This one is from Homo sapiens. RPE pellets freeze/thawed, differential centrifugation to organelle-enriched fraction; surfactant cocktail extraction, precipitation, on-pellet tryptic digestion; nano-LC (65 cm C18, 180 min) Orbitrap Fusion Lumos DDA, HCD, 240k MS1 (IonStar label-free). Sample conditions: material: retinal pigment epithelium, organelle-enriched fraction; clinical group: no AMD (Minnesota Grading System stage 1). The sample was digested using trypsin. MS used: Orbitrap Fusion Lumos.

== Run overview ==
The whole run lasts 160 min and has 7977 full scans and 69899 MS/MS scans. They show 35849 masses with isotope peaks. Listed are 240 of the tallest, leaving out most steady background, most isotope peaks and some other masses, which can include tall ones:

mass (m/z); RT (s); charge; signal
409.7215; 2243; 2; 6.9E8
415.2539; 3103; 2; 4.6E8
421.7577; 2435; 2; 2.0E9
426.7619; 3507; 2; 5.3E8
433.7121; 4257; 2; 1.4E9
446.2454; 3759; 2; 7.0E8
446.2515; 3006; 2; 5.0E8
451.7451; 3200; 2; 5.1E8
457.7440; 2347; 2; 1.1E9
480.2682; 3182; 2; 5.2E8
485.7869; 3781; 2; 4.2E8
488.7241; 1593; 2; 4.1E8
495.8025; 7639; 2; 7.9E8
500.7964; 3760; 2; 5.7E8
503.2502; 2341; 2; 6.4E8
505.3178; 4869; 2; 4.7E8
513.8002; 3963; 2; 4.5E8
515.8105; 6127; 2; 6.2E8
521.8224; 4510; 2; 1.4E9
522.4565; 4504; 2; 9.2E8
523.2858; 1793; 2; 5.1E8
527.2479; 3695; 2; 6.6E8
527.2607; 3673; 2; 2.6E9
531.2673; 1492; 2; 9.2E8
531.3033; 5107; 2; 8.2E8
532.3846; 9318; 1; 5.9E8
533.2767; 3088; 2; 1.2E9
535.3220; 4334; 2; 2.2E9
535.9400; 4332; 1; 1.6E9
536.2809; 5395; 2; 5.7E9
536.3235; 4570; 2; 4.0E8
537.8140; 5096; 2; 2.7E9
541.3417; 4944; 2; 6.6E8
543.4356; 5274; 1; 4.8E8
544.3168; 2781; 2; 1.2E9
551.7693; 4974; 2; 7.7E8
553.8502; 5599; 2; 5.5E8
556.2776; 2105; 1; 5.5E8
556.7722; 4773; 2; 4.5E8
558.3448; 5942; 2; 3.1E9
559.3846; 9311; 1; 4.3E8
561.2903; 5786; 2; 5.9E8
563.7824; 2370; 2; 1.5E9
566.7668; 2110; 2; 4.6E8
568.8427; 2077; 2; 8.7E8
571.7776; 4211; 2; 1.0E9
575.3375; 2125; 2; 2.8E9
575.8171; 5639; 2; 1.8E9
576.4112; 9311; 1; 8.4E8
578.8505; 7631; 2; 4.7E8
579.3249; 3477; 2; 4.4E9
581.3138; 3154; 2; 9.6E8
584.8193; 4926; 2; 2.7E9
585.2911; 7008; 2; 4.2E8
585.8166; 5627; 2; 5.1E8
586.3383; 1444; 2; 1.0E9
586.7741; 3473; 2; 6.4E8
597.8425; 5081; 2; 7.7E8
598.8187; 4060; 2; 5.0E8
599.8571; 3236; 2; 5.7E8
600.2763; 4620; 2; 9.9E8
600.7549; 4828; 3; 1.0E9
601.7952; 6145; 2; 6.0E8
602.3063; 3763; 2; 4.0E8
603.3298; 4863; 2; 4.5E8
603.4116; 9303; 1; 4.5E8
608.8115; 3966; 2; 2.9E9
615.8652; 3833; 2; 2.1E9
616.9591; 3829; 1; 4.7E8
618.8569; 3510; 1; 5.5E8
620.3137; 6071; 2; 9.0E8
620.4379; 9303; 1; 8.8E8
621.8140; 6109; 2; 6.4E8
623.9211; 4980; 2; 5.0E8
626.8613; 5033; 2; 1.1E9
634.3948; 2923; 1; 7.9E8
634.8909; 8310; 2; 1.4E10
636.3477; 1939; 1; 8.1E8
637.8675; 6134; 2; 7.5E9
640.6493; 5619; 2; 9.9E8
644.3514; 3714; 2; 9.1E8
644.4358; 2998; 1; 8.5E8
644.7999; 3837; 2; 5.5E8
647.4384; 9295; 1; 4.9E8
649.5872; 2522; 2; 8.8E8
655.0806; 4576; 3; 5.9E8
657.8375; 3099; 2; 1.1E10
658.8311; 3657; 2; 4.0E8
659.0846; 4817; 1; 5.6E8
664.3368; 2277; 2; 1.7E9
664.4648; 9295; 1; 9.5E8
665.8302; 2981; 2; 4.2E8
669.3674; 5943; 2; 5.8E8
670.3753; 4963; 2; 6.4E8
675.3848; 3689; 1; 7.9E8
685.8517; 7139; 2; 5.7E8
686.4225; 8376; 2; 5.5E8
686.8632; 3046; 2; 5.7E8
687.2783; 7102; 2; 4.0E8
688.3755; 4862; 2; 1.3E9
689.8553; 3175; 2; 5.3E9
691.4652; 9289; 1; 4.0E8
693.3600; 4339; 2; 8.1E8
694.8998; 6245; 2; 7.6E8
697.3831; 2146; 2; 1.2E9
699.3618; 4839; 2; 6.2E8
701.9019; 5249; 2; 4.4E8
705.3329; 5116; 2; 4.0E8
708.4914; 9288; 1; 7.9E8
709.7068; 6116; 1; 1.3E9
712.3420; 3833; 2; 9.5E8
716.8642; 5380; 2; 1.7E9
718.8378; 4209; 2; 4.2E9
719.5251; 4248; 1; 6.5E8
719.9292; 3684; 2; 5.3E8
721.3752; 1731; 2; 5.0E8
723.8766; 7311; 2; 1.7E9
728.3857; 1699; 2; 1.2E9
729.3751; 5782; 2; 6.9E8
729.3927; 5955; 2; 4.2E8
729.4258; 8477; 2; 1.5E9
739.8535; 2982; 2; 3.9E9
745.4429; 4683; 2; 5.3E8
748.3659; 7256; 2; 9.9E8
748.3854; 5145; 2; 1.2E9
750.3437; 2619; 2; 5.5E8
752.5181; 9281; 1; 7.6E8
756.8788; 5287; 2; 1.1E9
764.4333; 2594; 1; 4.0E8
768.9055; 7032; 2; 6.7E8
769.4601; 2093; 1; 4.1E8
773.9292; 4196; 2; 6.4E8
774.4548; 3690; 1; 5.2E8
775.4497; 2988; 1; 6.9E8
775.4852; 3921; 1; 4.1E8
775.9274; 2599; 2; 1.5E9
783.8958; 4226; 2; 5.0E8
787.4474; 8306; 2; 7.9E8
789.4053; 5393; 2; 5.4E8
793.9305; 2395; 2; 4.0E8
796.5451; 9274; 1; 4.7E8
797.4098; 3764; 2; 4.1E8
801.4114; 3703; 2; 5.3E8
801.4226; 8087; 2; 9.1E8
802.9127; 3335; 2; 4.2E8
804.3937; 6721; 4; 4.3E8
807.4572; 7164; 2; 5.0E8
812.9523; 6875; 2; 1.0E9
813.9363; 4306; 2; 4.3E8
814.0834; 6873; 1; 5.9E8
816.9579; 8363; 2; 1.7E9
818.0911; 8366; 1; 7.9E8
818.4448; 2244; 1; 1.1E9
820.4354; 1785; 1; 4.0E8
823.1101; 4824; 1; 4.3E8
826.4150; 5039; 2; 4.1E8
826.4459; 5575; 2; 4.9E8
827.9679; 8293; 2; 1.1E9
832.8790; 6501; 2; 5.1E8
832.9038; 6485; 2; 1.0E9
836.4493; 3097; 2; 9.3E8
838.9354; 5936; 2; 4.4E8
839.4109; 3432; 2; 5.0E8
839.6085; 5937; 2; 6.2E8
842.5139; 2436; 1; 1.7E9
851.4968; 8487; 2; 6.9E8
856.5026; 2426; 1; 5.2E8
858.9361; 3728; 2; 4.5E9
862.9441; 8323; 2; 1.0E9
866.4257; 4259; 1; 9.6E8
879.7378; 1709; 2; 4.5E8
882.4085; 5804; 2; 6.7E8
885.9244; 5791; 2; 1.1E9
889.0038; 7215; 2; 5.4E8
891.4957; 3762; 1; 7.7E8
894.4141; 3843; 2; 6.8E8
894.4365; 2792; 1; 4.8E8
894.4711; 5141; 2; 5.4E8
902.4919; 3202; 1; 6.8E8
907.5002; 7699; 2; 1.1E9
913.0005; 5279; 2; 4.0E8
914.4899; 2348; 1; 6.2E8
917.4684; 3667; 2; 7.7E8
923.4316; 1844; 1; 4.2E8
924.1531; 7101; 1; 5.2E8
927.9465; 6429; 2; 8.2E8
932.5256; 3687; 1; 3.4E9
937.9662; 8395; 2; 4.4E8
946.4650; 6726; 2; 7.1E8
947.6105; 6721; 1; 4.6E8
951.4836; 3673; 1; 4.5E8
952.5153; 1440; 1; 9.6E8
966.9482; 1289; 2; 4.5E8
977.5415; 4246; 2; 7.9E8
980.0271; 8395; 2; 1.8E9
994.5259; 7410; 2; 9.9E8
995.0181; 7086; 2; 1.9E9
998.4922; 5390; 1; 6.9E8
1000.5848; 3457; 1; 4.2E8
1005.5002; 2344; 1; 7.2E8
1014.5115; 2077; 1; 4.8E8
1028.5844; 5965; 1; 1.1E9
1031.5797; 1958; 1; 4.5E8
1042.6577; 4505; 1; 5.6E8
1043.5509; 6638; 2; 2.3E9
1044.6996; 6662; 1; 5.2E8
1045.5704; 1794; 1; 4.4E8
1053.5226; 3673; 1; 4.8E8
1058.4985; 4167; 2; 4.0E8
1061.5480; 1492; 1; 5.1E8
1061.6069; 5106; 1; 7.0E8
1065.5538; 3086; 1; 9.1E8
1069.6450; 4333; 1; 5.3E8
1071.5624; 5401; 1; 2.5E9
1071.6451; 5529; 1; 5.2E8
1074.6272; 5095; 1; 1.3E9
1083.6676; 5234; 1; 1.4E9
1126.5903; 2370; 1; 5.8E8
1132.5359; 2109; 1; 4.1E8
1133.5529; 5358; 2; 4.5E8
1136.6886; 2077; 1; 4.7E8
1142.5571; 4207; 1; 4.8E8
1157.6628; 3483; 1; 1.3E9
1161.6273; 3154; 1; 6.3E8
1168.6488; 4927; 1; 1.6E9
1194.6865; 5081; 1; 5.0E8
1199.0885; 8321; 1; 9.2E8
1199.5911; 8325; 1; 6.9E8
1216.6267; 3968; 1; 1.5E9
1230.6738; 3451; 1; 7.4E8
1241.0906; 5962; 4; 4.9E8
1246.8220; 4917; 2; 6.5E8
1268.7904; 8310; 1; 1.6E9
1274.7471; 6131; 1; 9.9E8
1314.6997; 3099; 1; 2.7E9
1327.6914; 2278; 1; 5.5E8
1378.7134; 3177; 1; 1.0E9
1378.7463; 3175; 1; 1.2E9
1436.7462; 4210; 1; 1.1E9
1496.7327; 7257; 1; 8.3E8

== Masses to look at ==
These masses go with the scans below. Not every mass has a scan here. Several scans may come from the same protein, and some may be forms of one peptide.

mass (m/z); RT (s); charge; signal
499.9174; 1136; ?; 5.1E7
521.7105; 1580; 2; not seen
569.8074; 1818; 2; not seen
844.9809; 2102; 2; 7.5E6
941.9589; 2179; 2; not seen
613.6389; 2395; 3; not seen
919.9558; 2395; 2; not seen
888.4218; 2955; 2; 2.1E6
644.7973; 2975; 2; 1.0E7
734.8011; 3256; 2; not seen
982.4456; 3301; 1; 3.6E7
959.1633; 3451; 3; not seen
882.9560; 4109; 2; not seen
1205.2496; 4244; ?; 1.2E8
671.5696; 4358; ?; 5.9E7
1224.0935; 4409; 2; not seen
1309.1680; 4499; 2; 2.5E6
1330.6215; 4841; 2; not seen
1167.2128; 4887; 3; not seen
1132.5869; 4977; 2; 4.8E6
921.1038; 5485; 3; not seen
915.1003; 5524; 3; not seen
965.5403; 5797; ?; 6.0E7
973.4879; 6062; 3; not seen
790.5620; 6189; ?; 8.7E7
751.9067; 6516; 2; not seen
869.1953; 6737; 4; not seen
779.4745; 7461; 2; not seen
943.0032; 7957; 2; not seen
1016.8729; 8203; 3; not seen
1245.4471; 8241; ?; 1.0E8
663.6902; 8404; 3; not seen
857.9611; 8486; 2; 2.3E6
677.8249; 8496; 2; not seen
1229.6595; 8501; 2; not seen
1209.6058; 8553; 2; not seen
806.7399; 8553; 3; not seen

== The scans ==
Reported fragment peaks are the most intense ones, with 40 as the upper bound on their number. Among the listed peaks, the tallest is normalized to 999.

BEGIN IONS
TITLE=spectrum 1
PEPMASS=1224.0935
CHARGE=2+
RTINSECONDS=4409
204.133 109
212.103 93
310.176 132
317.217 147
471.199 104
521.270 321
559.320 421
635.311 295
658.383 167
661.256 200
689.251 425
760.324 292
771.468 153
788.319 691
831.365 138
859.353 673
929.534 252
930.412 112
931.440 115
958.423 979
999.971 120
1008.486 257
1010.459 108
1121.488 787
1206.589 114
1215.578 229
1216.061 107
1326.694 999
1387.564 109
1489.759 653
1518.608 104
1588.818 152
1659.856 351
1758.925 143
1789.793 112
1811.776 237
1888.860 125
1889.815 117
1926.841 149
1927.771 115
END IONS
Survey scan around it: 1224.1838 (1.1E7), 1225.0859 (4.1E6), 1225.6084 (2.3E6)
Proposed sequence: YESGDHVAVYPANDSALVNQLGK (very high)
Labelled peaks: 1326.694 = y13 | 958.423 = b9 | 1121.488 = b10 | 788.319 = b7 | 859.353 = b8 | 1489.759 = y14 | 689.251 = b6 | 559.320 = y5 | 1659.856 = y16 | 760.324 = a7 | 929.534 = y9 | 1215.578 = p-NH3^2+ | 661.256 = a6 | 658.383 = y6 | 771.468 = y7 | 1588.818 = y15 | 317.217 = y3 | 1758.925 = y17 | 1888.860 = b18 | 1789.793 = b17 | 204.133 = y2

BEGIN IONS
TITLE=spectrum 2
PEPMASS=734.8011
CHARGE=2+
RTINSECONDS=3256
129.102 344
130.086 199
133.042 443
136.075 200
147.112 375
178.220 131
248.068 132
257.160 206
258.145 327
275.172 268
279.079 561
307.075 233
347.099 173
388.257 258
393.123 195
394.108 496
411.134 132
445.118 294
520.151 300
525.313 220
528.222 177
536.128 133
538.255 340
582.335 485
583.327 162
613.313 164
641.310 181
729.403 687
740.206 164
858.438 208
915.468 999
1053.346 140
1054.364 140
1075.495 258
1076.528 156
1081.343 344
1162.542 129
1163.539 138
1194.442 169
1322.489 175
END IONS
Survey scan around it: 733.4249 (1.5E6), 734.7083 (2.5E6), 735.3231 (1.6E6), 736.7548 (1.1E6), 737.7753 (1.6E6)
Proposed sequence: C[Pyro-carbamidomethyl]YSC[Carbamidomethyl]GEFGHIQK (moderate)
Labelled peaks: 915.468 = y8 | 729.403 = y6 | 279.079 = a2 | 394.108 = b3 | 582.335 = y5 | 133.042 = imm(C(cam)) | 147.112 = y1 | 129.102 = y1-H2O | 1081.343 = b9 | 538.255 = y9^2+ | 258.145 = y2-NH3 | 275.172 = y2 | 388.257 = y3 | 1075.495 = y9 | 307.075 = b2 | 525.313 = y4 | 858.438 = y7 | 257.160 = y2-H2O | 136.075 = imm(Y) | 130.086 = y1-NH3 | 393.123 = internal YSC[Carbamidomethyl]-H2O | 1322.489 = b11 | 347.099 = internal C[Carbamidomethyl]GE | 1194.442 = b10 | 740.206 = b6 | 1163.539 = y10 iso1 | 536.128 = b4-H2O | 248.068 = internal SC[Carbamidomethyl] | 411.134 = internal YSC[Carbamidomethyl] | 1162.542 = y10

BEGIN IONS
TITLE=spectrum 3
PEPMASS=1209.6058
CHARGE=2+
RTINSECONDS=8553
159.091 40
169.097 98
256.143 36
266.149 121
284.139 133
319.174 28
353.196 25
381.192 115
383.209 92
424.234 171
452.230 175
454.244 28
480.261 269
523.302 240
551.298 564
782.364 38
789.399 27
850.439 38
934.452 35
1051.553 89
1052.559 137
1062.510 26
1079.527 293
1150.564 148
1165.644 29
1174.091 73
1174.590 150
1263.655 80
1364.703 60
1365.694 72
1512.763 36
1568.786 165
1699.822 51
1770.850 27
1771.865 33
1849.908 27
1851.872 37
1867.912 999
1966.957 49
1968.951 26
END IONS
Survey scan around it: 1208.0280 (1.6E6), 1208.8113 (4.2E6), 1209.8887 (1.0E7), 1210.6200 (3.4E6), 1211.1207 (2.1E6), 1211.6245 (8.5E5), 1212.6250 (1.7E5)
Proposed sequence: APPWVPAMGFTLAPSLGC[Carbamidomethyl]FVGSR (very high)
Labelled peaks: 1867.912 = y18 | 551.298 = b5 | 1079.527 = y10 | 480.261 = internal PPWV | 523.302 = a5 | 452.230 = b4 | 424.234 = a4 | 1568.786 = y15 | 1174.590 = y22^2+ iso1 | 1150.564 = y11 | 284.139 = internal PW | 266.149 = b3 | 381.192 = internal PPW | 169.097 = b2 | 383.209 = internal PWV | 1263.655 = y12 | 1174.091 = y22^2+ | 1365.694 = y13 iso1 | 1364.703 = y13 | 1699.822 = y16 | 1966.957 = y19 | 159.091 = imm(W) | 782.364 = y7 | 850.439 = b8 | 256.143 = internal PW-CO | 934.452 = y18^2+ | 1771.865 = y17 iso1 | 454.244 = internal WVPA | 319.174 = y3 | 1849.908 = y18-H2O | 1770.850 = y17 | 1062.510 = y10-NH3

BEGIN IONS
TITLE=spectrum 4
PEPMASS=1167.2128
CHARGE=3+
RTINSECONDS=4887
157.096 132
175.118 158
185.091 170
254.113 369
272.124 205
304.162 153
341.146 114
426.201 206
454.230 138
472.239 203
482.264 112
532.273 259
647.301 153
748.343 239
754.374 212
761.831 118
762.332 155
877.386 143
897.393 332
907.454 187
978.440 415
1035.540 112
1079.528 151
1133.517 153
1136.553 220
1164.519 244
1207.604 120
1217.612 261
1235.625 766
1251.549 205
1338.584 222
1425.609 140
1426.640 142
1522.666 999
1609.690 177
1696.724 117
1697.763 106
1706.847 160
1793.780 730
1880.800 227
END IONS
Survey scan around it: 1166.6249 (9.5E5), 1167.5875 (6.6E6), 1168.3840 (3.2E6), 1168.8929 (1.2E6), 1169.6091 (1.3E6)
Proposed sequence: EAKPGAAEPEVGVPSSLSPSSPSSSWTETDVEER (very high)
Labelled peaks: 1522.666 = y13 | 1235.625 = b13 | 1793.780 = y16 | 978.440 = y8 | 254.113 = internal AAE-H2O | 897.393 = y16^2+ | 1217.612 = b13-H2O | 532.273 = y4 | 1164.519 = y9 | 748.343 = y6 | 1880.800 = y17 | 1338.584 = y11 | 1136.553 = b12 | 754.374 = b8 | 1251.549 = y10 | 272.124 = internal AAE | 472.239 = internal PSSLS | 1609.690 = y14 | 185.091 = internal PS | 1706.847 = b18 | 175.118 = y1 | 762.332 = y13^2+ iso1 | 304.162 = y2 | 647.301 = y5 | 1079.528 = b11 | 877.386 = y7 | 1425.609 = y12 | 157.096 = internal VG | 761.831 = y13^2+ | 1696.724 = y15

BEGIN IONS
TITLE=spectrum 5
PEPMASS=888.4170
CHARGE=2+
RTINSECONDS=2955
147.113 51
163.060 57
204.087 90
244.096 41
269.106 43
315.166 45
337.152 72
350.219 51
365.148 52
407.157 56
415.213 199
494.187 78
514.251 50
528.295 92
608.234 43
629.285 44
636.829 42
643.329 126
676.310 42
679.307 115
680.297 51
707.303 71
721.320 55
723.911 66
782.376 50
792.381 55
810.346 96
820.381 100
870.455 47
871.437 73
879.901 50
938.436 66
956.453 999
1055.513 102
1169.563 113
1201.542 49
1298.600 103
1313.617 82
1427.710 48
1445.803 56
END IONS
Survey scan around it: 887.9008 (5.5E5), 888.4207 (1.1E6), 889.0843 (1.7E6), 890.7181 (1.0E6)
Proposed sequence: ISGGYENVPTDDIHMK (very high)
Labelled peaks: 956.453 = y8 | 415.213 = y3 | 643.329 = y5 | 679.307 = internal PTDDIH | 1169.563 = y10 | 1298.600 = y11 | 1055.513 = y9 | 820.381 = b8 | 528.295 = y4 | 938.436 = y8-H2O | 407.157 = internal YEN | 721.320 = b7 | 365.148 = internal SGGY | 147.113 = y1 | 879.901 = p-NH3^2+ | 315.166 = b4 | 269.106 = internal HM

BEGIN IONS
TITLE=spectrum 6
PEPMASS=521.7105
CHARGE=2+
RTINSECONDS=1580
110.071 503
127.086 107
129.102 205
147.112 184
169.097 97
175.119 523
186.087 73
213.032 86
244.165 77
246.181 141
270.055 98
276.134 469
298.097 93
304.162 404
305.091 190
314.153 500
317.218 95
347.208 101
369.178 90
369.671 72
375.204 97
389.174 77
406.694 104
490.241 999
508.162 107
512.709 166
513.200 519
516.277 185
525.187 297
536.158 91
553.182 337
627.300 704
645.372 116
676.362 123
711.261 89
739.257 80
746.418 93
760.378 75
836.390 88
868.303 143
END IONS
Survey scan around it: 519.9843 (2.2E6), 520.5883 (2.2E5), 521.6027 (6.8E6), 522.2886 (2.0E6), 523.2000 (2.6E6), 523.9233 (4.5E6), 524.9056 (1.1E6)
Proposed sequence: C[Pyro-carbamidomethyl]SGQHWER (moderate)
Labelled peaks: 490.241 = y3 | 627.300 = y4 | 175.119 = y1 | 513.200 = p-NH3^2+ | 110.071 = imm(H) | 314.153 = y4^2+ | 304.162 = y2 | 553.182 = b5 | 525.187 = a5 | 512.709 = p-H2O^2+ | 868.303 = b7 | 406.694 = y6^2+ | 270.055 = b3-H2O | 536.158 = b5-NH3 | 369.178 = y5-H2O^2+ | 213.032 = b2-H2O | 739.257 = b6 | 186.087 = internal GQ | 369.671 = y5-NH3^2+

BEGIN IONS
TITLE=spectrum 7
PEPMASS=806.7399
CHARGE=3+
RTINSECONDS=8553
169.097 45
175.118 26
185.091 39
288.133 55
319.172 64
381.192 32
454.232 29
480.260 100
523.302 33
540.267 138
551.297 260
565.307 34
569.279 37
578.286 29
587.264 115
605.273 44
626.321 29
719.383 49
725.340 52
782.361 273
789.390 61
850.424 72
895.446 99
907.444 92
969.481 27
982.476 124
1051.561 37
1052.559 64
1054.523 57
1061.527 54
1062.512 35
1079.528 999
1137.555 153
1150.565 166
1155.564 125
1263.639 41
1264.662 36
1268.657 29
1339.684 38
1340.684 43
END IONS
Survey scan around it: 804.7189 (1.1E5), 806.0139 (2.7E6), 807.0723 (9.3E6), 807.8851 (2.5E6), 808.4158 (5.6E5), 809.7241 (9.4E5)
The same neutral mass as scan 3, in a different charge state and at about the same time. The peaks in common include scan 3's b2, b5, b8, y3, y7, y10, y11 and y12.
Proposed sequence: APPWVPAMGFTLAPSLGC[Carbamidomethyl]FVGSR (very high)
Labelled peaks: 1079.528 = y10 | 782.361 = y7 | 551.297 = b5 | 1150.565 = y11 | 1137.555 = b11-H2O | 540.267 = y10^2+ | 1155.564 = b11 | 982.476 = y9 | 480.260 = internal PPWV | 895.446 = y8 | 907.444 = b9 | 850.424 = b8 | 319.172 = y3 | 1054.523 = b10 | 1061.527 = y10-H2O | 725.340 = y6 | 719.383 = b7 | 169.097 = b2 | 605.273 = internal PAMGFT | 1340.684 = b13 iso1 | 1263.639 = y12 | 185.091 = internal PS | 1339.684 = b13 | 1062.512 = y10-NH3 | 565.307 = y5 | 523.302 = a5 | 381.192 = internal PPW | 1268.657 = b12 | 175.118 = y1

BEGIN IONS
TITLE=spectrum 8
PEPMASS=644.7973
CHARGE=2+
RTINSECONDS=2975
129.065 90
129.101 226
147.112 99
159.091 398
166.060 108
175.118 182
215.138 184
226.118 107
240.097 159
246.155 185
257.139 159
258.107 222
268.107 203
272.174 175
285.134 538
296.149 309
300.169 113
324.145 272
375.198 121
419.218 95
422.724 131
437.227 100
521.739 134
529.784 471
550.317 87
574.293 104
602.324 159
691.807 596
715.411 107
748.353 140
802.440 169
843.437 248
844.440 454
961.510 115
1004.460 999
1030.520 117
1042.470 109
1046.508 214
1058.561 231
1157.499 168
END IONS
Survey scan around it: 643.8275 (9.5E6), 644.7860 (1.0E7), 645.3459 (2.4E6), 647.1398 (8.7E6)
Proposed sequence: FHPELWC[Carbamidomethyl]SGR (low)
Labelled peaks: 1004.460 = y8 | 285.134 = b2 | 159.091 = imm(W) | 324.145 = y5-H2O^2+ | 175.118 = y1 | 257.139 = a2

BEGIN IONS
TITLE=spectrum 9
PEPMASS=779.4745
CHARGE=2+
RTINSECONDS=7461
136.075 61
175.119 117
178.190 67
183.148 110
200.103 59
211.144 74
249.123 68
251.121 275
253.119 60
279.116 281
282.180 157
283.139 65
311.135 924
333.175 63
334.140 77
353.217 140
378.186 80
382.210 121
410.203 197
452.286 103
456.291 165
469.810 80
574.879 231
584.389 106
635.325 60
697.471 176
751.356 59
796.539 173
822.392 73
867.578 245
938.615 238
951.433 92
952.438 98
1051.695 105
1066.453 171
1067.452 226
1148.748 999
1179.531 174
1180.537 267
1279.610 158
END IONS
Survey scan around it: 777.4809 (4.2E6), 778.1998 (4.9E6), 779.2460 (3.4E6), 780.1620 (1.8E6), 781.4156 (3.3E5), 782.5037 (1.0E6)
Proposed sequence: [Gln->pyro-Glu]-QAQVPLAAVIKPLAR (very high)
Labelled peaks: 1148.748 = y11 | 311.135 = b3 | 867.578 = y8 | 938.615 = y9 | 574.879 = y11^2+ | 410.203 = b4 | 697.471 = y6 | 796.539 = y7 | 456.291 = y4 | 282.180 = internal PLA | 353.217 = internal PLAA | 382.210 = a4 | 175.119 = y1 | 183.148 = internal PL-CO | 584.389 = y5 | 1051.695 = y10 | 452.286 = internal PLAAV | 469.810 = y9^2+ | 211.144 = internal PL | 283.139 = a3 | 200.103 = internal AQ

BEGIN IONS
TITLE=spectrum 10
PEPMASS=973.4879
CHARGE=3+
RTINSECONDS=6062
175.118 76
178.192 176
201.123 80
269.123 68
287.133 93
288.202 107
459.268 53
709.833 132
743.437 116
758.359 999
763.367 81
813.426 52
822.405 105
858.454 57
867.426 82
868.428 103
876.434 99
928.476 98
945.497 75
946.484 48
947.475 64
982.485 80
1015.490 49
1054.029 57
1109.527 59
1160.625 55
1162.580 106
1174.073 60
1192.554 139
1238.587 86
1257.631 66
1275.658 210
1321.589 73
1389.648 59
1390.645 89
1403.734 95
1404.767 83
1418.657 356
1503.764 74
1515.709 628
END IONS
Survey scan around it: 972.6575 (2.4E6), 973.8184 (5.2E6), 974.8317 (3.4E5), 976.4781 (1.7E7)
Proposed sequence: GTQLGDKLDSFIKPPEC[Carbamidomethyl]SSDVNLELR (very high)
Labelled peaks: 758.359 = y13^2+ | 1515.709 = y13 | 1418.657 = y12 | 1275.658 = b12 | 1192.554 = y10 | 709.833 = y12^2+ | 743.437 = y6 | 288.202 = y2 | 1162.580 = b11 | 822.405 = y14^2+ | 928.476 = b9 | 1403.734 = b13 | 287.133 = b3 | 175.118 = y1 | 945.497 = y8 | 1321.589 = y11 | 269.123 = b3-H2O | 1257.631 = b12-H2O | 858.454 = y7 | 1015.490 = b10

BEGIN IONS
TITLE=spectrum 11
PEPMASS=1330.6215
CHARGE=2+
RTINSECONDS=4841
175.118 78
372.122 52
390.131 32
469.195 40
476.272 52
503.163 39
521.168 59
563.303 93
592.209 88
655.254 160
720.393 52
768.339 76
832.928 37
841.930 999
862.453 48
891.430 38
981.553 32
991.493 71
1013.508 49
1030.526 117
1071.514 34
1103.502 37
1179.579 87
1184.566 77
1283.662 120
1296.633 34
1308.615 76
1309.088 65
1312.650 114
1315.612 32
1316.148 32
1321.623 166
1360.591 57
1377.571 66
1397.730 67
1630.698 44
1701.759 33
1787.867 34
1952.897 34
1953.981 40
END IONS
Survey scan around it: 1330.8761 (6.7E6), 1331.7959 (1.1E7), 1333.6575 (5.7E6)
Proposed sequence: [Acetyl]-MESMAVATDGGERPGVPAGSGLSASQR (high)
Labelled peaks: 841.930 = y18^2+ | 1321.623 = p-H2O^2+ | 1283.662 = y14 | 1030.526 = y11 | 592.209 = b5 | 1179.579 = y25^2+ | 175.118 = y1 | 1377.571 = b13 | 521.168 = b4 | 720.393 = y15^2+ | 372.122 = b3-H2O | 1013.508 = y11-NH3 | 1630.698 = b16 | 503.163 = b4-H2O | 832.928 = y18-H2O^2+ | 390.131 = b3

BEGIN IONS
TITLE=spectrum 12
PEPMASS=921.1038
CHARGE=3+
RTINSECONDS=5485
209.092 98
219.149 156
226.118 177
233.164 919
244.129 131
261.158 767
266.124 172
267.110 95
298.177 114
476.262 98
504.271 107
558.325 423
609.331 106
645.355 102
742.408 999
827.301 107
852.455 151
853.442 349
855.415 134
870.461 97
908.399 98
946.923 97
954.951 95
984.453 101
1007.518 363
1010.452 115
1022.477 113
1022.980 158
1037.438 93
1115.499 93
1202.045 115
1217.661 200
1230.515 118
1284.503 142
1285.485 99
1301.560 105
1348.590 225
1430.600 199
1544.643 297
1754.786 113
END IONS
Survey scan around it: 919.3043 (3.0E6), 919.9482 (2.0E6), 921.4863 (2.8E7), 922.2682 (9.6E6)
Proposed sequence: FIVDGWHEMDAENPLHQPSPSLNK (very high)
Labelled peaks: 742.408 = y7 | 233.164 = a2 | 261.158 = b2 | 558.325 = y5 | 1007.518 = y9 | 853.442 = y8-NH3 | 1544.643 = b13 | 1217.661 = y11 | 1430.600 = b12 | 226.118 = internal QP | 266.124 = internal HQ | 1022.980 = y18^2+ iso1 | 852.455 = y8-H2O | 855.415 = b7 | 244.129 = y2-NH3 | 1230.515 = b10 | 1010.452 = b17^2+ | 298.177 = internal PSL | 1022.477 = y18^2+ | 1754.786 = b15 | 504.271 = y9^2+ | 609.331 = y11^2+ | 1301.560 = b11 | 645.355 = y6 | 984.453 = b8 | 476.262 = internal PLHQ | 870.461 = y8 | 267.110 = internal HE | 1115.499 = b9

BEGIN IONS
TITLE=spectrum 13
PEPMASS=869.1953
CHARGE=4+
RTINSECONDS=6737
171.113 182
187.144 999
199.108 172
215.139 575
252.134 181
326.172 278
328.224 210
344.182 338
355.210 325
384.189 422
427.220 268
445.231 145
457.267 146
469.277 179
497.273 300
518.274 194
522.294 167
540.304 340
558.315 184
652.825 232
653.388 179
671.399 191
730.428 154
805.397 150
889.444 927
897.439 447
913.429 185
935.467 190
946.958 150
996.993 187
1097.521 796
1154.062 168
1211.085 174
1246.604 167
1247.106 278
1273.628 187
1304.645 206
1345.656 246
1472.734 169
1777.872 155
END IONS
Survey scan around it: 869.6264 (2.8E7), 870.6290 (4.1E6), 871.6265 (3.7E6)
Proposed sequence: TLETLLLPTANISDVDPAHAQHYQDVLYHAK (very high)
Labelled peaks: 187.144 = a2 | 889.444 = y15^2+ | 1097.521 = y19^2+ | 215.139 = b2 | 897.439 = y24^3+ | 384.189 = internal PTAN | 540.304 = b5-H2O | 344.182 = b3 | 355.210 = y3 | 497.273 = internal PTANI | 1247.106 = y22^2+ iso1 | 326.172 = b3-H2O | 427.220 = b4-H2O | 1345.656 = y24^2+ | 328.224 = internal TLL | 518.274 = y4 | 671.399 = b6 | 1273.628 = y10 | 558.315 = b5 | 171.113 = internal PT-CO | 653.388 = b6-H2O | 1211.085 = y21^2+ | 199.108 = internal PT | 1472.734 = y12 | 1154.062 = y20^2+ | 1246.604 = y22^2+ | 1777.872 = y15 | 730.428 = y6 | 946.958 = y16^2+ | 805.397 = y13^2+ | 457.267 = internal LETL | 445.231 = b4

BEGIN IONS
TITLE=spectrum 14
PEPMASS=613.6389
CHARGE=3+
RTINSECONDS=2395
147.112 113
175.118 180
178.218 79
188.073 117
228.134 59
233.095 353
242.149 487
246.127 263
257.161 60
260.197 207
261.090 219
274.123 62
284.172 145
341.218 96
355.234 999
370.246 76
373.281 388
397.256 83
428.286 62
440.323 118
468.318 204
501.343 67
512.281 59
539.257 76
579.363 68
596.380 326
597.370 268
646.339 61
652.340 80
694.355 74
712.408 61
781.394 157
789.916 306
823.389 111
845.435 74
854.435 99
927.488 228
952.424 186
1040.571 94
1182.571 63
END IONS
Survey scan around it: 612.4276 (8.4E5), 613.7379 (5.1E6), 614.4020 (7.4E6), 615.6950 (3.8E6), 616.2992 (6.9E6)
Proposed sequence: MESSINHISQTVDIHK (very high)
Labelled peaks: 233.095 = a2 | 789.916 = y14^2+ | 927.488 = y8 | 261.090 = b2 | 781.394 = y14-NH3^2+ | 284.172 = y2 | 147.112 = y1 | 854.435 = y15^2+ | 1040.571 = y9 | 397.256 = y3 | 845.435 = y15-H2O^2+ | 646.339 = y11^2+ | 512.281 = y4

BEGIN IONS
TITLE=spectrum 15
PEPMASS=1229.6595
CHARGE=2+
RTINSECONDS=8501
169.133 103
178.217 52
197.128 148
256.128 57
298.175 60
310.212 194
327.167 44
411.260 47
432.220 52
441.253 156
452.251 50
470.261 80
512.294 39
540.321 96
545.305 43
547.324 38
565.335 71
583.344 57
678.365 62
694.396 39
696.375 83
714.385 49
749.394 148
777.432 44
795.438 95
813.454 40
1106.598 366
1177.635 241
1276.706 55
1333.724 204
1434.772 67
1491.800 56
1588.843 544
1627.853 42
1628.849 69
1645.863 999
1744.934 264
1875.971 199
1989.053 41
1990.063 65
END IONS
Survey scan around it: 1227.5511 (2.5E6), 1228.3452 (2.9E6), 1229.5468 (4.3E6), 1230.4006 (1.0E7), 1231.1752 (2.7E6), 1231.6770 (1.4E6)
Proposed sequence: ATTPVIMVGPGTGVAPFIGFIQER (very high)
Labelled peaks: 1645.863 = y16 | 1588.843 = y15 | 1106.598 = y9 | 1744.934 = y17 | 1177.635 = y10 | 1333.724 = y12 | 1875.971 = y18 | 310.212 = internal PVI | 441.253 = internal PVIM | 749.394 = y6 | 197.128 = internal PV | 169.133 = internal PV-CO | 540.321 = internal PVIMV | 795.438 = b8-H2O | 696.375 = b7-H2O | 470.261 = b5 | 565.335 = b6-H2O | 1628.849 = y16-NH3 | 1434.772 = y13 | 1990.063 = y19 iso1 | 298.175 = internal TPV | 256.128 = b3-H2O | 583.344 = b6 | 1491.800 = y14 | 1276.706 = y11 | 432.220 = y3 | 452.251 = b5-H2O | 714.385 = b7 | 411.260 = internal TPVI | 545.305 = y4 | 1627.853 = y16-H2O | 1989.053 = y19 | 813.454 = b8

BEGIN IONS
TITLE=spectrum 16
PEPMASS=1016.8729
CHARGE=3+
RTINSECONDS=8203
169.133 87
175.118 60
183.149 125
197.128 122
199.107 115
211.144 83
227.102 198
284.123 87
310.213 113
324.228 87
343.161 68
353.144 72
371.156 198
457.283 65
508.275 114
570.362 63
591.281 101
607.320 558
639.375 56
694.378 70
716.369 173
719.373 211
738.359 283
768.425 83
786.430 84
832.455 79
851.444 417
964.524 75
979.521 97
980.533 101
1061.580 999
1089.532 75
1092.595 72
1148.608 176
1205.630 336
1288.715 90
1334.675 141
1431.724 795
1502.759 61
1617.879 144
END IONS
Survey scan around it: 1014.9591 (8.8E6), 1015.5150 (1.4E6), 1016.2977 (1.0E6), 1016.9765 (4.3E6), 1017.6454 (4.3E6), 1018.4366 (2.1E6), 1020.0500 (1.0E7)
Proposed sequence: LSEPVLFLKPSTAYAPEGSPILMPAYTR (high)
Labelled peaks: 1061.580 = y9 | 1431.724 = y13 | 607.320 = y5 | 851.444 = y7 | 1205.630 = y11 | 738.359 = y6 | 371.156 = internal PEGS | 227.102 = internal EP | 1148.608 = y10 | 716.369 = y13^2+ | 1617.879 = b15 | 1334.675 = y12 | 183.149 = internal PI-CO | 197.128 = internal PV | 199.107 = internal EP-CO | 508.275 = b5-H2O | 310.213 = internal PVL | 324.228 = internal PIL | 284.123 = internal PEG | 169.133 = internal PV-CO | 786.430 = b7 | 768.425 = b7-H2O | 211.144 = internal PI | 964.524 = y8 | 570.362 = internal PVLFL | 1502.759 = y14 | 175.118 = y1 | 639.375 = b6

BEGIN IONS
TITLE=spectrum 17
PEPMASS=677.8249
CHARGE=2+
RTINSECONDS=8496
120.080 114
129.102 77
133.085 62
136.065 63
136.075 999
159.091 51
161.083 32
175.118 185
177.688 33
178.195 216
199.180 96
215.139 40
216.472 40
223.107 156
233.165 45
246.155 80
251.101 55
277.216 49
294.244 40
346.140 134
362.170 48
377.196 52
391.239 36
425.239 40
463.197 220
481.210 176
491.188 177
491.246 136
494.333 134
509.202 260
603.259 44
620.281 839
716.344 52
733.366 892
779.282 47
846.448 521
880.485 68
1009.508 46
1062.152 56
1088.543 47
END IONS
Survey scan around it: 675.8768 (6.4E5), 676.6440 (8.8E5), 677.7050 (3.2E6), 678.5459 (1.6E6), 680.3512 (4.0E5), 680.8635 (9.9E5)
Proposed sequence: [Gln->pyro-Glu]-QFSYLIENMAR (very high)
Labelled peaks: 136.075 = imm(Y) | 733.366 = y6 | 620.281 = y5 | 846.448 = y7 | 509.202 = b4 | 175.118 = y1 | 491.188 = b4-H2O | 481.210 = a4 | 223.107 = internal SY-CO | 346.140 = b3 | 120.080 = imm(F) | 246.155 = y2 | 251.101 = internal SY | 377.196 = y3 | 716.344 = y6-NH3 | 1009.508 = y8 | 603.259 = y5-NH3

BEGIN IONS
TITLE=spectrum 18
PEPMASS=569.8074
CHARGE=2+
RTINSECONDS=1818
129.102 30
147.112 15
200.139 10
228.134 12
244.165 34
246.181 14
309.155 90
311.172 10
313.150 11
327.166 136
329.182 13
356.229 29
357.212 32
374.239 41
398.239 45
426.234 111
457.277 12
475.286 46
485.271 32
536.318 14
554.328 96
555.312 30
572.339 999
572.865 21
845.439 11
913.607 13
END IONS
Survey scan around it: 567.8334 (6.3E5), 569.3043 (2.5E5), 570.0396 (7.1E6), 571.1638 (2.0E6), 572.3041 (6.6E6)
Proposed sequence: PSPSPTPEAKK (very low)
Labelled peaks: 572.339 = y5 | 426.234 = internal PEAK | 554.328 = y5-H2O | 475.286 = y4 | 555.312 = y5-NH3 | 129.102 = y1-H2O | 147.112 = y1 | 329.182 = internal EAK | 457.277 = y4-H2O | 200.139 = internal AK | 311.172 = internal EAK-H2O

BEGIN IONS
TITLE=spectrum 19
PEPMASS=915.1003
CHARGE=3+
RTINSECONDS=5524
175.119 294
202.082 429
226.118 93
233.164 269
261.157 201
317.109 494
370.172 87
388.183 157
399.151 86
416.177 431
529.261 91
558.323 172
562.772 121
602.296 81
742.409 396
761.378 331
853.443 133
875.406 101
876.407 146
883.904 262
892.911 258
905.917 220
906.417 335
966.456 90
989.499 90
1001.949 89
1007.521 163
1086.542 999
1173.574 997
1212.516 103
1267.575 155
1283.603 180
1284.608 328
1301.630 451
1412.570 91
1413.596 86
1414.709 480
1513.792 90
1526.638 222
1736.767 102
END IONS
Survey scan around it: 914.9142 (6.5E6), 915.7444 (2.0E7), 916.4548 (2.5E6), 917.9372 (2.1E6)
Proposed sequence: FIVD[Dehydrated]GWHEMDAENPLHQPSPSLNK (very low); or FIVDGWHEMD[Dehydrated]AENPLHQPSPSLNK (very low)
The doubt is over which residue is modified.
Labelled peaks (best match): 742.409 = y7 | 233.164 = a2 | 1526.638 = b13 | 261.157 = b2 | 558.323 = y5 | 1007.521 = y9 | 853.443 = y8-NH3 | 1212.516 = b10 | 1736.767 = b15 | 1412.570 = b12 | 1513.792 = y14-H2O | 966.456 = b8 | 989.499 = y9-H2O

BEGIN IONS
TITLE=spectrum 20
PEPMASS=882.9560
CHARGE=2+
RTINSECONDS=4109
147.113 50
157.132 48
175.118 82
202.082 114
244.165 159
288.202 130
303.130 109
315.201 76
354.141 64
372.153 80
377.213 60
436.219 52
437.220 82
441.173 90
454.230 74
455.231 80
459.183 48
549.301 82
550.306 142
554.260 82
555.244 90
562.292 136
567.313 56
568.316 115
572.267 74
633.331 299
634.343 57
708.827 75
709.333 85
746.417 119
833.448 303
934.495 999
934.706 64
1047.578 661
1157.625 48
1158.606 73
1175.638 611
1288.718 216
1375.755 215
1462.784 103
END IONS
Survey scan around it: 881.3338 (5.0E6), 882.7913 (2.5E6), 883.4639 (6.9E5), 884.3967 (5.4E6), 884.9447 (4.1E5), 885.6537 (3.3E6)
Proposed sequence: SNTSSLQITSIANATTR (very high)
Labelled peaks: 934.495 = y9 | 1047.578 = y10 | 1175.638 = y11 | 833.448 = y8 | 633.331 = y6 | 1288.718 = y12 | 1375.755 = y13 | 562.292 = y5 | 746.417 = y7 | 202.082 = b2 | 303.130 = b3 | 1462.784 = y14 | 175.118 = y1 | 372.153 = b4-H2O | 572.267 = b6-H2O | 1158.606 = y11-NH3 | 377.213 = y3 | 1157.625 = y11-H2O | 459.183 = b5-H2O

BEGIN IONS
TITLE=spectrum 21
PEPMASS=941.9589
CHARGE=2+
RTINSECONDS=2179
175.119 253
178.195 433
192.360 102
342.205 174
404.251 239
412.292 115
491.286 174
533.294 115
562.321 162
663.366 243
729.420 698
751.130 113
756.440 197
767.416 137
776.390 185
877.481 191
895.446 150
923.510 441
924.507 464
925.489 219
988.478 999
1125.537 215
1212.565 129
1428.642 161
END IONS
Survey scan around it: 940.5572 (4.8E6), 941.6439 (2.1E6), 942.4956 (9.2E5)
Proposed sequence: VLELSESHPDSGEQTVR (high)
Labelled peaks: 988.478 = y9 | 175.119 = y1 | 1125.537 = y10 | 776.390 = y7 | 342.205 = b3 | 1428.642 = y13 | 895.446 = b8 | 1212.565 = y11

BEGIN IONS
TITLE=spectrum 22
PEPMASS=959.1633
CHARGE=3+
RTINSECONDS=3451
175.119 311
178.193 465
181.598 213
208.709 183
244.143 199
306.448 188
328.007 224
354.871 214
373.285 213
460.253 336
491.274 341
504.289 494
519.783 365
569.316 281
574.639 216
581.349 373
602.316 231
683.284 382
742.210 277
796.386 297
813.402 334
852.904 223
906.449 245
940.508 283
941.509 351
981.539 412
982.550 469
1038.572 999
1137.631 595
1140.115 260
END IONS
Proposed sequence: GPVDDINADKNISSAQIVGPGPKPEASAK (low)
Labelled peaks: 1038.572 = y11 | 1137.631 = y12 | 982.550 = y10 iso1 | 981.539 = y10 | 519.783 = y11^2+ | 491.274 = y10^2+ | 813.402 = b16^2+ | 569.316 = y12^2+ | 1140.115 = y23^2+ | 602.316 = y6

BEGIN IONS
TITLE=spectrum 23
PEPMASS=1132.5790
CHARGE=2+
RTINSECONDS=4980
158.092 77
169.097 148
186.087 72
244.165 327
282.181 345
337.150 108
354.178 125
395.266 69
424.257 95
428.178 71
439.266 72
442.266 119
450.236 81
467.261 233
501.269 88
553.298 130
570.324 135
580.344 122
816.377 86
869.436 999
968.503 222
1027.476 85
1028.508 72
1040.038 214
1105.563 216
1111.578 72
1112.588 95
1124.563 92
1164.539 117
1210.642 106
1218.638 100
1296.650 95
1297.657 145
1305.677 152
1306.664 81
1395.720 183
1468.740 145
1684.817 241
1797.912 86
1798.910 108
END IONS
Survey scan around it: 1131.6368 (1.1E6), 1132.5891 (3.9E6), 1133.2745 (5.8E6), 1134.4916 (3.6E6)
Proposed sequence: NAPALISEYSLHVPSDQPTPK (very high)
Labelled peaks: 869.436 = y8 | 282.181 = internal PAL | 244.165 = y2 | 1684.817 = y15 | 467.261 = b5 | 968.503 = y9 | 1105.563 = y10 | 1040.038 = y19^2+ | 1395.720 = b13 | 1305.677 = y12 | 169.097 = internal AP | 1297.657 = b12 iso1 | 1468.740 = y13 | 570.324 = y5 | 553.298 = y5-NH3 | 354.178 = b4 | 580.344 = b6 | 442.266 = y4 | 1798.910 = y16 iso1 | 337.150 = b4-NH3 | 1218.638 = y11 | 1296.650 = b12 | 424.257 = y4-H2O | 1797.912 = y16 | 450.236 = b5-NH3 | 158.092 = a2 | 439.266 = a5 | 1028.508 = b10-H2O | 186.087 = b2 | 428.178 = internal PSDQ | 395.266 = internal PALI

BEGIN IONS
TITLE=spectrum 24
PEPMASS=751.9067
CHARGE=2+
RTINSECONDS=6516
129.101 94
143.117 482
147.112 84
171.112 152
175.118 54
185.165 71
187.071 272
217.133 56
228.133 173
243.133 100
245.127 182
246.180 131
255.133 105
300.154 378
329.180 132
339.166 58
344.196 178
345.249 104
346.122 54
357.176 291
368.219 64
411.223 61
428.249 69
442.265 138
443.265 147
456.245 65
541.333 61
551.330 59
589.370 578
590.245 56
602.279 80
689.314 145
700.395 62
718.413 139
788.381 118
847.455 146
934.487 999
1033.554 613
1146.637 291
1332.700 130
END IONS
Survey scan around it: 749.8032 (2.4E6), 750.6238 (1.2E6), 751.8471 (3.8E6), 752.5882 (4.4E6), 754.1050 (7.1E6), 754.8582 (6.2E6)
Proposed sequence: GIGELVSEEPFVVK (very high)
Labelled peaks: 934.487 = y8 | 1033.554 = y9 | 589.370 = y5 | 143.117 = a2 | 300.154 = internal IGE | 357.176 = b4 | 1146.637 = y10 | 187.071 = internal GE | 245.127 = internal PF | 344.196 = internal PFV | 228.133 = b3 | 171.112 = b2 | 443.265 = internal PFVV | 847.455 = y7 | 718.413 = y6 | 329.180 = a4 | 246.180 = y2 | 1332.700 = y12 | 345.249 = y3 | 243.133 = internal EL | 129.101 = y1-H2O | 147.112 = y1 | 700.395 = y6-H2O | 339.166 = b4-H2O | 217.133 = internal PF-CO | 346.122 = internal SEE

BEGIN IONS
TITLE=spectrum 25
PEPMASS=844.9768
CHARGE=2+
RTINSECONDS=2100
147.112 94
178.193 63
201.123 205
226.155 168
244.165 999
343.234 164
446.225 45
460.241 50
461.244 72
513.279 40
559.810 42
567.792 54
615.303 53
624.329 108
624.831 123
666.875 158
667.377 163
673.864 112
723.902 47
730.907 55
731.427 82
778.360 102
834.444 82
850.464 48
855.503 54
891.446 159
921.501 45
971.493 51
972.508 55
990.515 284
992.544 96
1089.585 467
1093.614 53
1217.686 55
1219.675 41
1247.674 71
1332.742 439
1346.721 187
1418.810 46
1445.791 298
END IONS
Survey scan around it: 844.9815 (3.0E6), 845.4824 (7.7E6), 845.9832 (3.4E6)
Proposed sequence: DIKPAATHHYLVVPK (very high)
Labelled peaks: 244.165 = y2 | 1332.742 = y12 | 1445.791 = b13 | 201.123 = a2 | 1346.721 = b12 | 226.155 = y2-H2O | 343.234 = y3 | 667.377 = y12^2+ iso1 | 666.875 = y12^2+ | 624.831 = b11^2+ iso1 | 673.864 = b12^2+ | 624.329 = b11^2+ | 147.112 = y1 | 834.444 = b8 | 1217.686 = y11-H2O | 855.503 = y7 | 567.792 = b10^2+ | 1093.614 = y9 | 615.303 = internal PAATHH | 513.279 = internal HYLV

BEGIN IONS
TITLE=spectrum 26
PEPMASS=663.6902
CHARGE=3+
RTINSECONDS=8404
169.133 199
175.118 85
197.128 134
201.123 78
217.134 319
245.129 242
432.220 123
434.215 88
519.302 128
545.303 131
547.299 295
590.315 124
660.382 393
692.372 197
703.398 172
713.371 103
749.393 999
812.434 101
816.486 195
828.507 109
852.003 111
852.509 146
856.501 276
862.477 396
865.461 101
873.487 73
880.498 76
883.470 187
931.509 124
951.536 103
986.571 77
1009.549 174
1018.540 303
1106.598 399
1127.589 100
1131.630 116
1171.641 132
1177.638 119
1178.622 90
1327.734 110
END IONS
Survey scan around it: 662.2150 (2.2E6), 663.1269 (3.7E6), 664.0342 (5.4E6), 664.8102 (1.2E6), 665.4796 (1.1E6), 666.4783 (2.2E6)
Against scan 15, the neutral mass is about 469.26 Da lighter. Shared peaks include that scan's y3, y4, y6, y9 and y10. Moved by the same mass: scan 15's b7 to 245.129 (b2 here).
Proposed sequence: IMVGPGTGVAPFIGFIQER (very high)
Labelled peaks: 749.393 = y6 | 1106.598 = y9 | 862.477 = y7 | 217.134 = a2 | 245.129 = b2 | 692.372 = y5 | 883.470 = b10 | 1009.549 = y8 | 545.303 = y4 | 432.220 = y3 | 1177.638 = y10 | 713.371 = b8 | 812.434 = b9 | 865.461 = b10-H2O | 1127.589 = b12 | 175.118 = y1

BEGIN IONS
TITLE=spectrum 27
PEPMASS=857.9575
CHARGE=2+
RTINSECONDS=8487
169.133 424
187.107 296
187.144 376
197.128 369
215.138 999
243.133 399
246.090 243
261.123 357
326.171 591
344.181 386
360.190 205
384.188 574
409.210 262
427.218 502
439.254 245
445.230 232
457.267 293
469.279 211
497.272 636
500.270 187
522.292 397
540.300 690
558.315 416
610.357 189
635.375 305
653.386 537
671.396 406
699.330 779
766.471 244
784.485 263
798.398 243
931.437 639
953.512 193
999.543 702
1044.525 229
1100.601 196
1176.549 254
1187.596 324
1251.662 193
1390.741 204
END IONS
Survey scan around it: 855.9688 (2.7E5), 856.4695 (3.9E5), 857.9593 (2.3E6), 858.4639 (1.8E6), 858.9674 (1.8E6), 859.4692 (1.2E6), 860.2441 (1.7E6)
Against scan 13, the neutral mass is about 1758.85 Da lighter. The peaks in common include scan 13's b2, b3, b4, b5 and b6.
Proposed sequence: TLETLLLPTANISDVD (high)
Labelled peaks: 215.138 = b2 | 540.300 = b5-H2O | 931.437 = y9 | 497.272 = internal PTANI | 326.171 = b3-H2O | 384.188 = internal PTAN | 653.386 = b6-H2O | 427.218 = b4-H2O | 558.315 = b5 | 671.396 = b6 | 243.133 = internal LE | 344.181 = b3 | 187.144 = a2 | 197.128 = b2-H2O | 457.267 = internal LETL | 784.485 = b7 | 766.471 = b7-H2O | 445.230 = b4 | 1044.525 = y10

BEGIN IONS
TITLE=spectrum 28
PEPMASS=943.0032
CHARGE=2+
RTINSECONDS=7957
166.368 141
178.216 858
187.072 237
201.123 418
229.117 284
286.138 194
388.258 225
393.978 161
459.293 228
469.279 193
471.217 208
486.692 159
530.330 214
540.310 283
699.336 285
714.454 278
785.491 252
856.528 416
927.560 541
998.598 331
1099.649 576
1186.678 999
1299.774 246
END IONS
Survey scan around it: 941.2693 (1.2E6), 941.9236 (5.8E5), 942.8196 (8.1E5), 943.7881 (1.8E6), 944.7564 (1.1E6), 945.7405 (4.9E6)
Proposed sequence: DIGEGNLSTAAAAALAAAAVK (very high)
Labelled peaks: 1186.678 = y14 | 1099.649 = y13 | 927.560 = y11 | 201.123 = a2 | 856.528 = y10 | 998.598 = y12 | 699.336 = b7 | 229.117 = b2 | 714.454 = y8 | 785.491 = y9 | 1299.774 = y15 | 187.072 = internal GE | 459.293 = y5 | 388.258 = y4 | 530.330 = y6 | 286.138 = b3

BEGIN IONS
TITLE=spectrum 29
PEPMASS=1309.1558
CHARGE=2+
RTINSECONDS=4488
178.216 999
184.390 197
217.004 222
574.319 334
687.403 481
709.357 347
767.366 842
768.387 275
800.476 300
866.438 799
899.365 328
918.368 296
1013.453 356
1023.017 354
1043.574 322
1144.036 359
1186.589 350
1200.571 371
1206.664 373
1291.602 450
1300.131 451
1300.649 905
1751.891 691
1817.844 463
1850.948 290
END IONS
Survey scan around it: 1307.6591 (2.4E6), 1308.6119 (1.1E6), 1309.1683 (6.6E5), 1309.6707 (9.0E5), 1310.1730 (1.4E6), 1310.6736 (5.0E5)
Proposed sequence: TLEQTGHVSSENKYQDILNEIAK (high)
Labelled peaks: 1300.649 = p-NH3^2+ | 767.366 = b7 | 866.438 = b8 | 1751.891 = y15 | 687.403 = y6 | 1817.844 = b16 | 1200.571 = b21^2+ | 1144.036 = b20^2+ | 1023.017 = y18^2+ | 574.319 = y5 | 1043.574 = y9 | 800.476 = y7 | 1850.948 = y16

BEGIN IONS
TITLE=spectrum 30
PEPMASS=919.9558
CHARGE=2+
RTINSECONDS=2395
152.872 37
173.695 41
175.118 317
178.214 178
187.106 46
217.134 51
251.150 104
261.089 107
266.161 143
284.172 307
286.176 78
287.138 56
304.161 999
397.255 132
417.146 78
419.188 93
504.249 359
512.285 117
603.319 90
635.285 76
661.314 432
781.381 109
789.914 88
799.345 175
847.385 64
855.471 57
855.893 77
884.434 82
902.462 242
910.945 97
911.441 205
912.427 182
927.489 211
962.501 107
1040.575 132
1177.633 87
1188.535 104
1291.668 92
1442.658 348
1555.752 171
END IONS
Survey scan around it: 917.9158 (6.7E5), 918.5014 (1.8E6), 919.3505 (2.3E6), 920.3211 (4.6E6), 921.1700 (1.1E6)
Same neutral mass as scan 14, in a different charge state and at about the same time. The peaks in common include scan 14's b2, y2, y3, y4, y8, y9 and y14^2+.
Proposed sequence: MESSINHISQTVDIHK (very high)
Labelled peaks: 1442.658 = b13 | 284.172 = y2 | 927.489 = y8 | 911.441 = p-NH3^2+ | 912.427 = b8 | 799.345 = b7 | 1555.752 = b14 | 266.161 = y2-H2O | 1040.575 = y9 | 397.255 = y3 | 512.285 = y4 | 261.089 = b2 | 910.945 = p-H2O^2+ | 1291.668 = y11 | 789.914 = y14^2+ | 1177.633 = y10 | 884.434 = a8 | 417.146 = b4-H2O

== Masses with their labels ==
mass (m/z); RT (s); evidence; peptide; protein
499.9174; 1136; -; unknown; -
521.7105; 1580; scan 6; C[Pyro-carbamidomethyl]SGQHWER (uncertain); SDF2L1, if the peptide is right
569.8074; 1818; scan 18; PSPSPTPEAKK (only a guess); SMARCC2, if the peptide is right
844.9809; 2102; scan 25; DIKPAATHHYLVVPK; HINT3
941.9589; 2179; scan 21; VLELSESHPDSGEQTVR; PDGFRB
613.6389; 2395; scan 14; MESSINHISQTVDIHK; ABI1 (or a close relative)
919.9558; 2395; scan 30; MESSINHISQTVDIHK; ABI1 (or a close relative)
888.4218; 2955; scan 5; ISGGYENVPTDDIHMK; PLOD2
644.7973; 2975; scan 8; FHPELWC[Carbamidomethyl]SGR (uncertain); ITPRIP, if the peptide is right
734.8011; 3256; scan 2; C[Pyro-carbamidomethyl]YSC[Carbamidomethyl]GEFGHIQK (uncertain); CNBP, if the peptide is right
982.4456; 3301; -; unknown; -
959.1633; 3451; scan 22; GPVDDINADKNISSAQIVGPGPKPEASAK (uncertain); a variant or close relative of IST1, if the peptide is right
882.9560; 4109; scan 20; SNTSSLQITSIANATTR; HADH
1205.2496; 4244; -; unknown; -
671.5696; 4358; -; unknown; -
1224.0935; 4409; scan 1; YESGDHVAVYPANDSALVNQLGK; POR
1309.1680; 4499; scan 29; TLEQTGHVSSENKYQDILNEIAK; IQGAP2
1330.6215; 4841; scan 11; [Acetyl]-MESMAVATDGGERPGVPAGSGLSASQR; CAMLG
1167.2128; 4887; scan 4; EAKPGAAEPEVGVPSSLSPSSPSSSWTETDVEER; PDE12
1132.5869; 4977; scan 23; NAPALISEYSLHVPSDQPTPK; ITPRIP
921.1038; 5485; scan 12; FIVDGWHEMDAENPLHQPSPSLNK; HADH
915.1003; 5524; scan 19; FIVD[Dehydrated]GWHEMDAENPLHQPSPSLNK (only a guess); HADH, if the peptide is right
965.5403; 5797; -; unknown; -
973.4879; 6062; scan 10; GTQLGDKLDSFIKPPEC[Carbamidomethyl]SSDVNLELR; CAMLG
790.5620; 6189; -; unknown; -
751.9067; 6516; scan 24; GIGELVSEEPFVVK; EXD2
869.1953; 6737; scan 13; TLETLLLPTANISDVDPAHAQHYQDVLYHAK; IQGAP2
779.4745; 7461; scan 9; [Gln->pyro-Glu]-QAQVPLAAVIKPLAR; SEC24C
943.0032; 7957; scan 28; DIGEGNLSTAAAAALAAAAVK; SMARCC2
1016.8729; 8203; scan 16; LSEPVLFLKPSTAYAPEGSPILMPAYTR; FAHD1
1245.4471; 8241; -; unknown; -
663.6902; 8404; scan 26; IMVGPGTGVAPFIGFIQER; POR
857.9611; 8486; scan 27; TLETLLLPTANISDVD; IQGAP2
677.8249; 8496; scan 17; [Gln->pyro-Glu]-QFSYLIENMAR; MRPS2
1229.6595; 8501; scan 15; ATTPVIMVGPGTGVAPFIGFIQER; POR
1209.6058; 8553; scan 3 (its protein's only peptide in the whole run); APPWVPAMGFTLAPSLGC[Carbamidomethyl]FVGSR; TSPO (rests on one peptide)
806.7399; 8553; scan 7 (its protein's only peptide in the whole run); APPWVPAMGFTLAPSLGC[Carbamidomethyl]FVGSR; TSPO (rests on one peptide)

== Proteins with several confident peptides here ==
- Scans 1, 15 and 26: 3 peptides of NADPH--cytochrome P450 reductase (POR, P16435). These scans cover residues 314-336 and 524-547 of its 677 residues.
- Scans 10 and 11: 2 peptides of Guided entry of tail-anchored proteins factor CAMLG (CAMLG, P49069). These scans cover residues 1-27 and 107-132 of its 296 residues.
- Scans 12 and 20: 2 peptides of Hydroxyacyl-coenzyme A dehydrogenase, mitochondrial (HADH, Q16836). These scans cover residues 146-162 and 272-295 of its 314 residues. Scan 19 may belong here too.
- Scans 13, 27 and 29: 3 peptides of Ras GTPase-activating-like protein IQGAP2 (IQGAP2, Q13576). These scans cover residues 472-502 and 1380-1402 of its 1575 residues.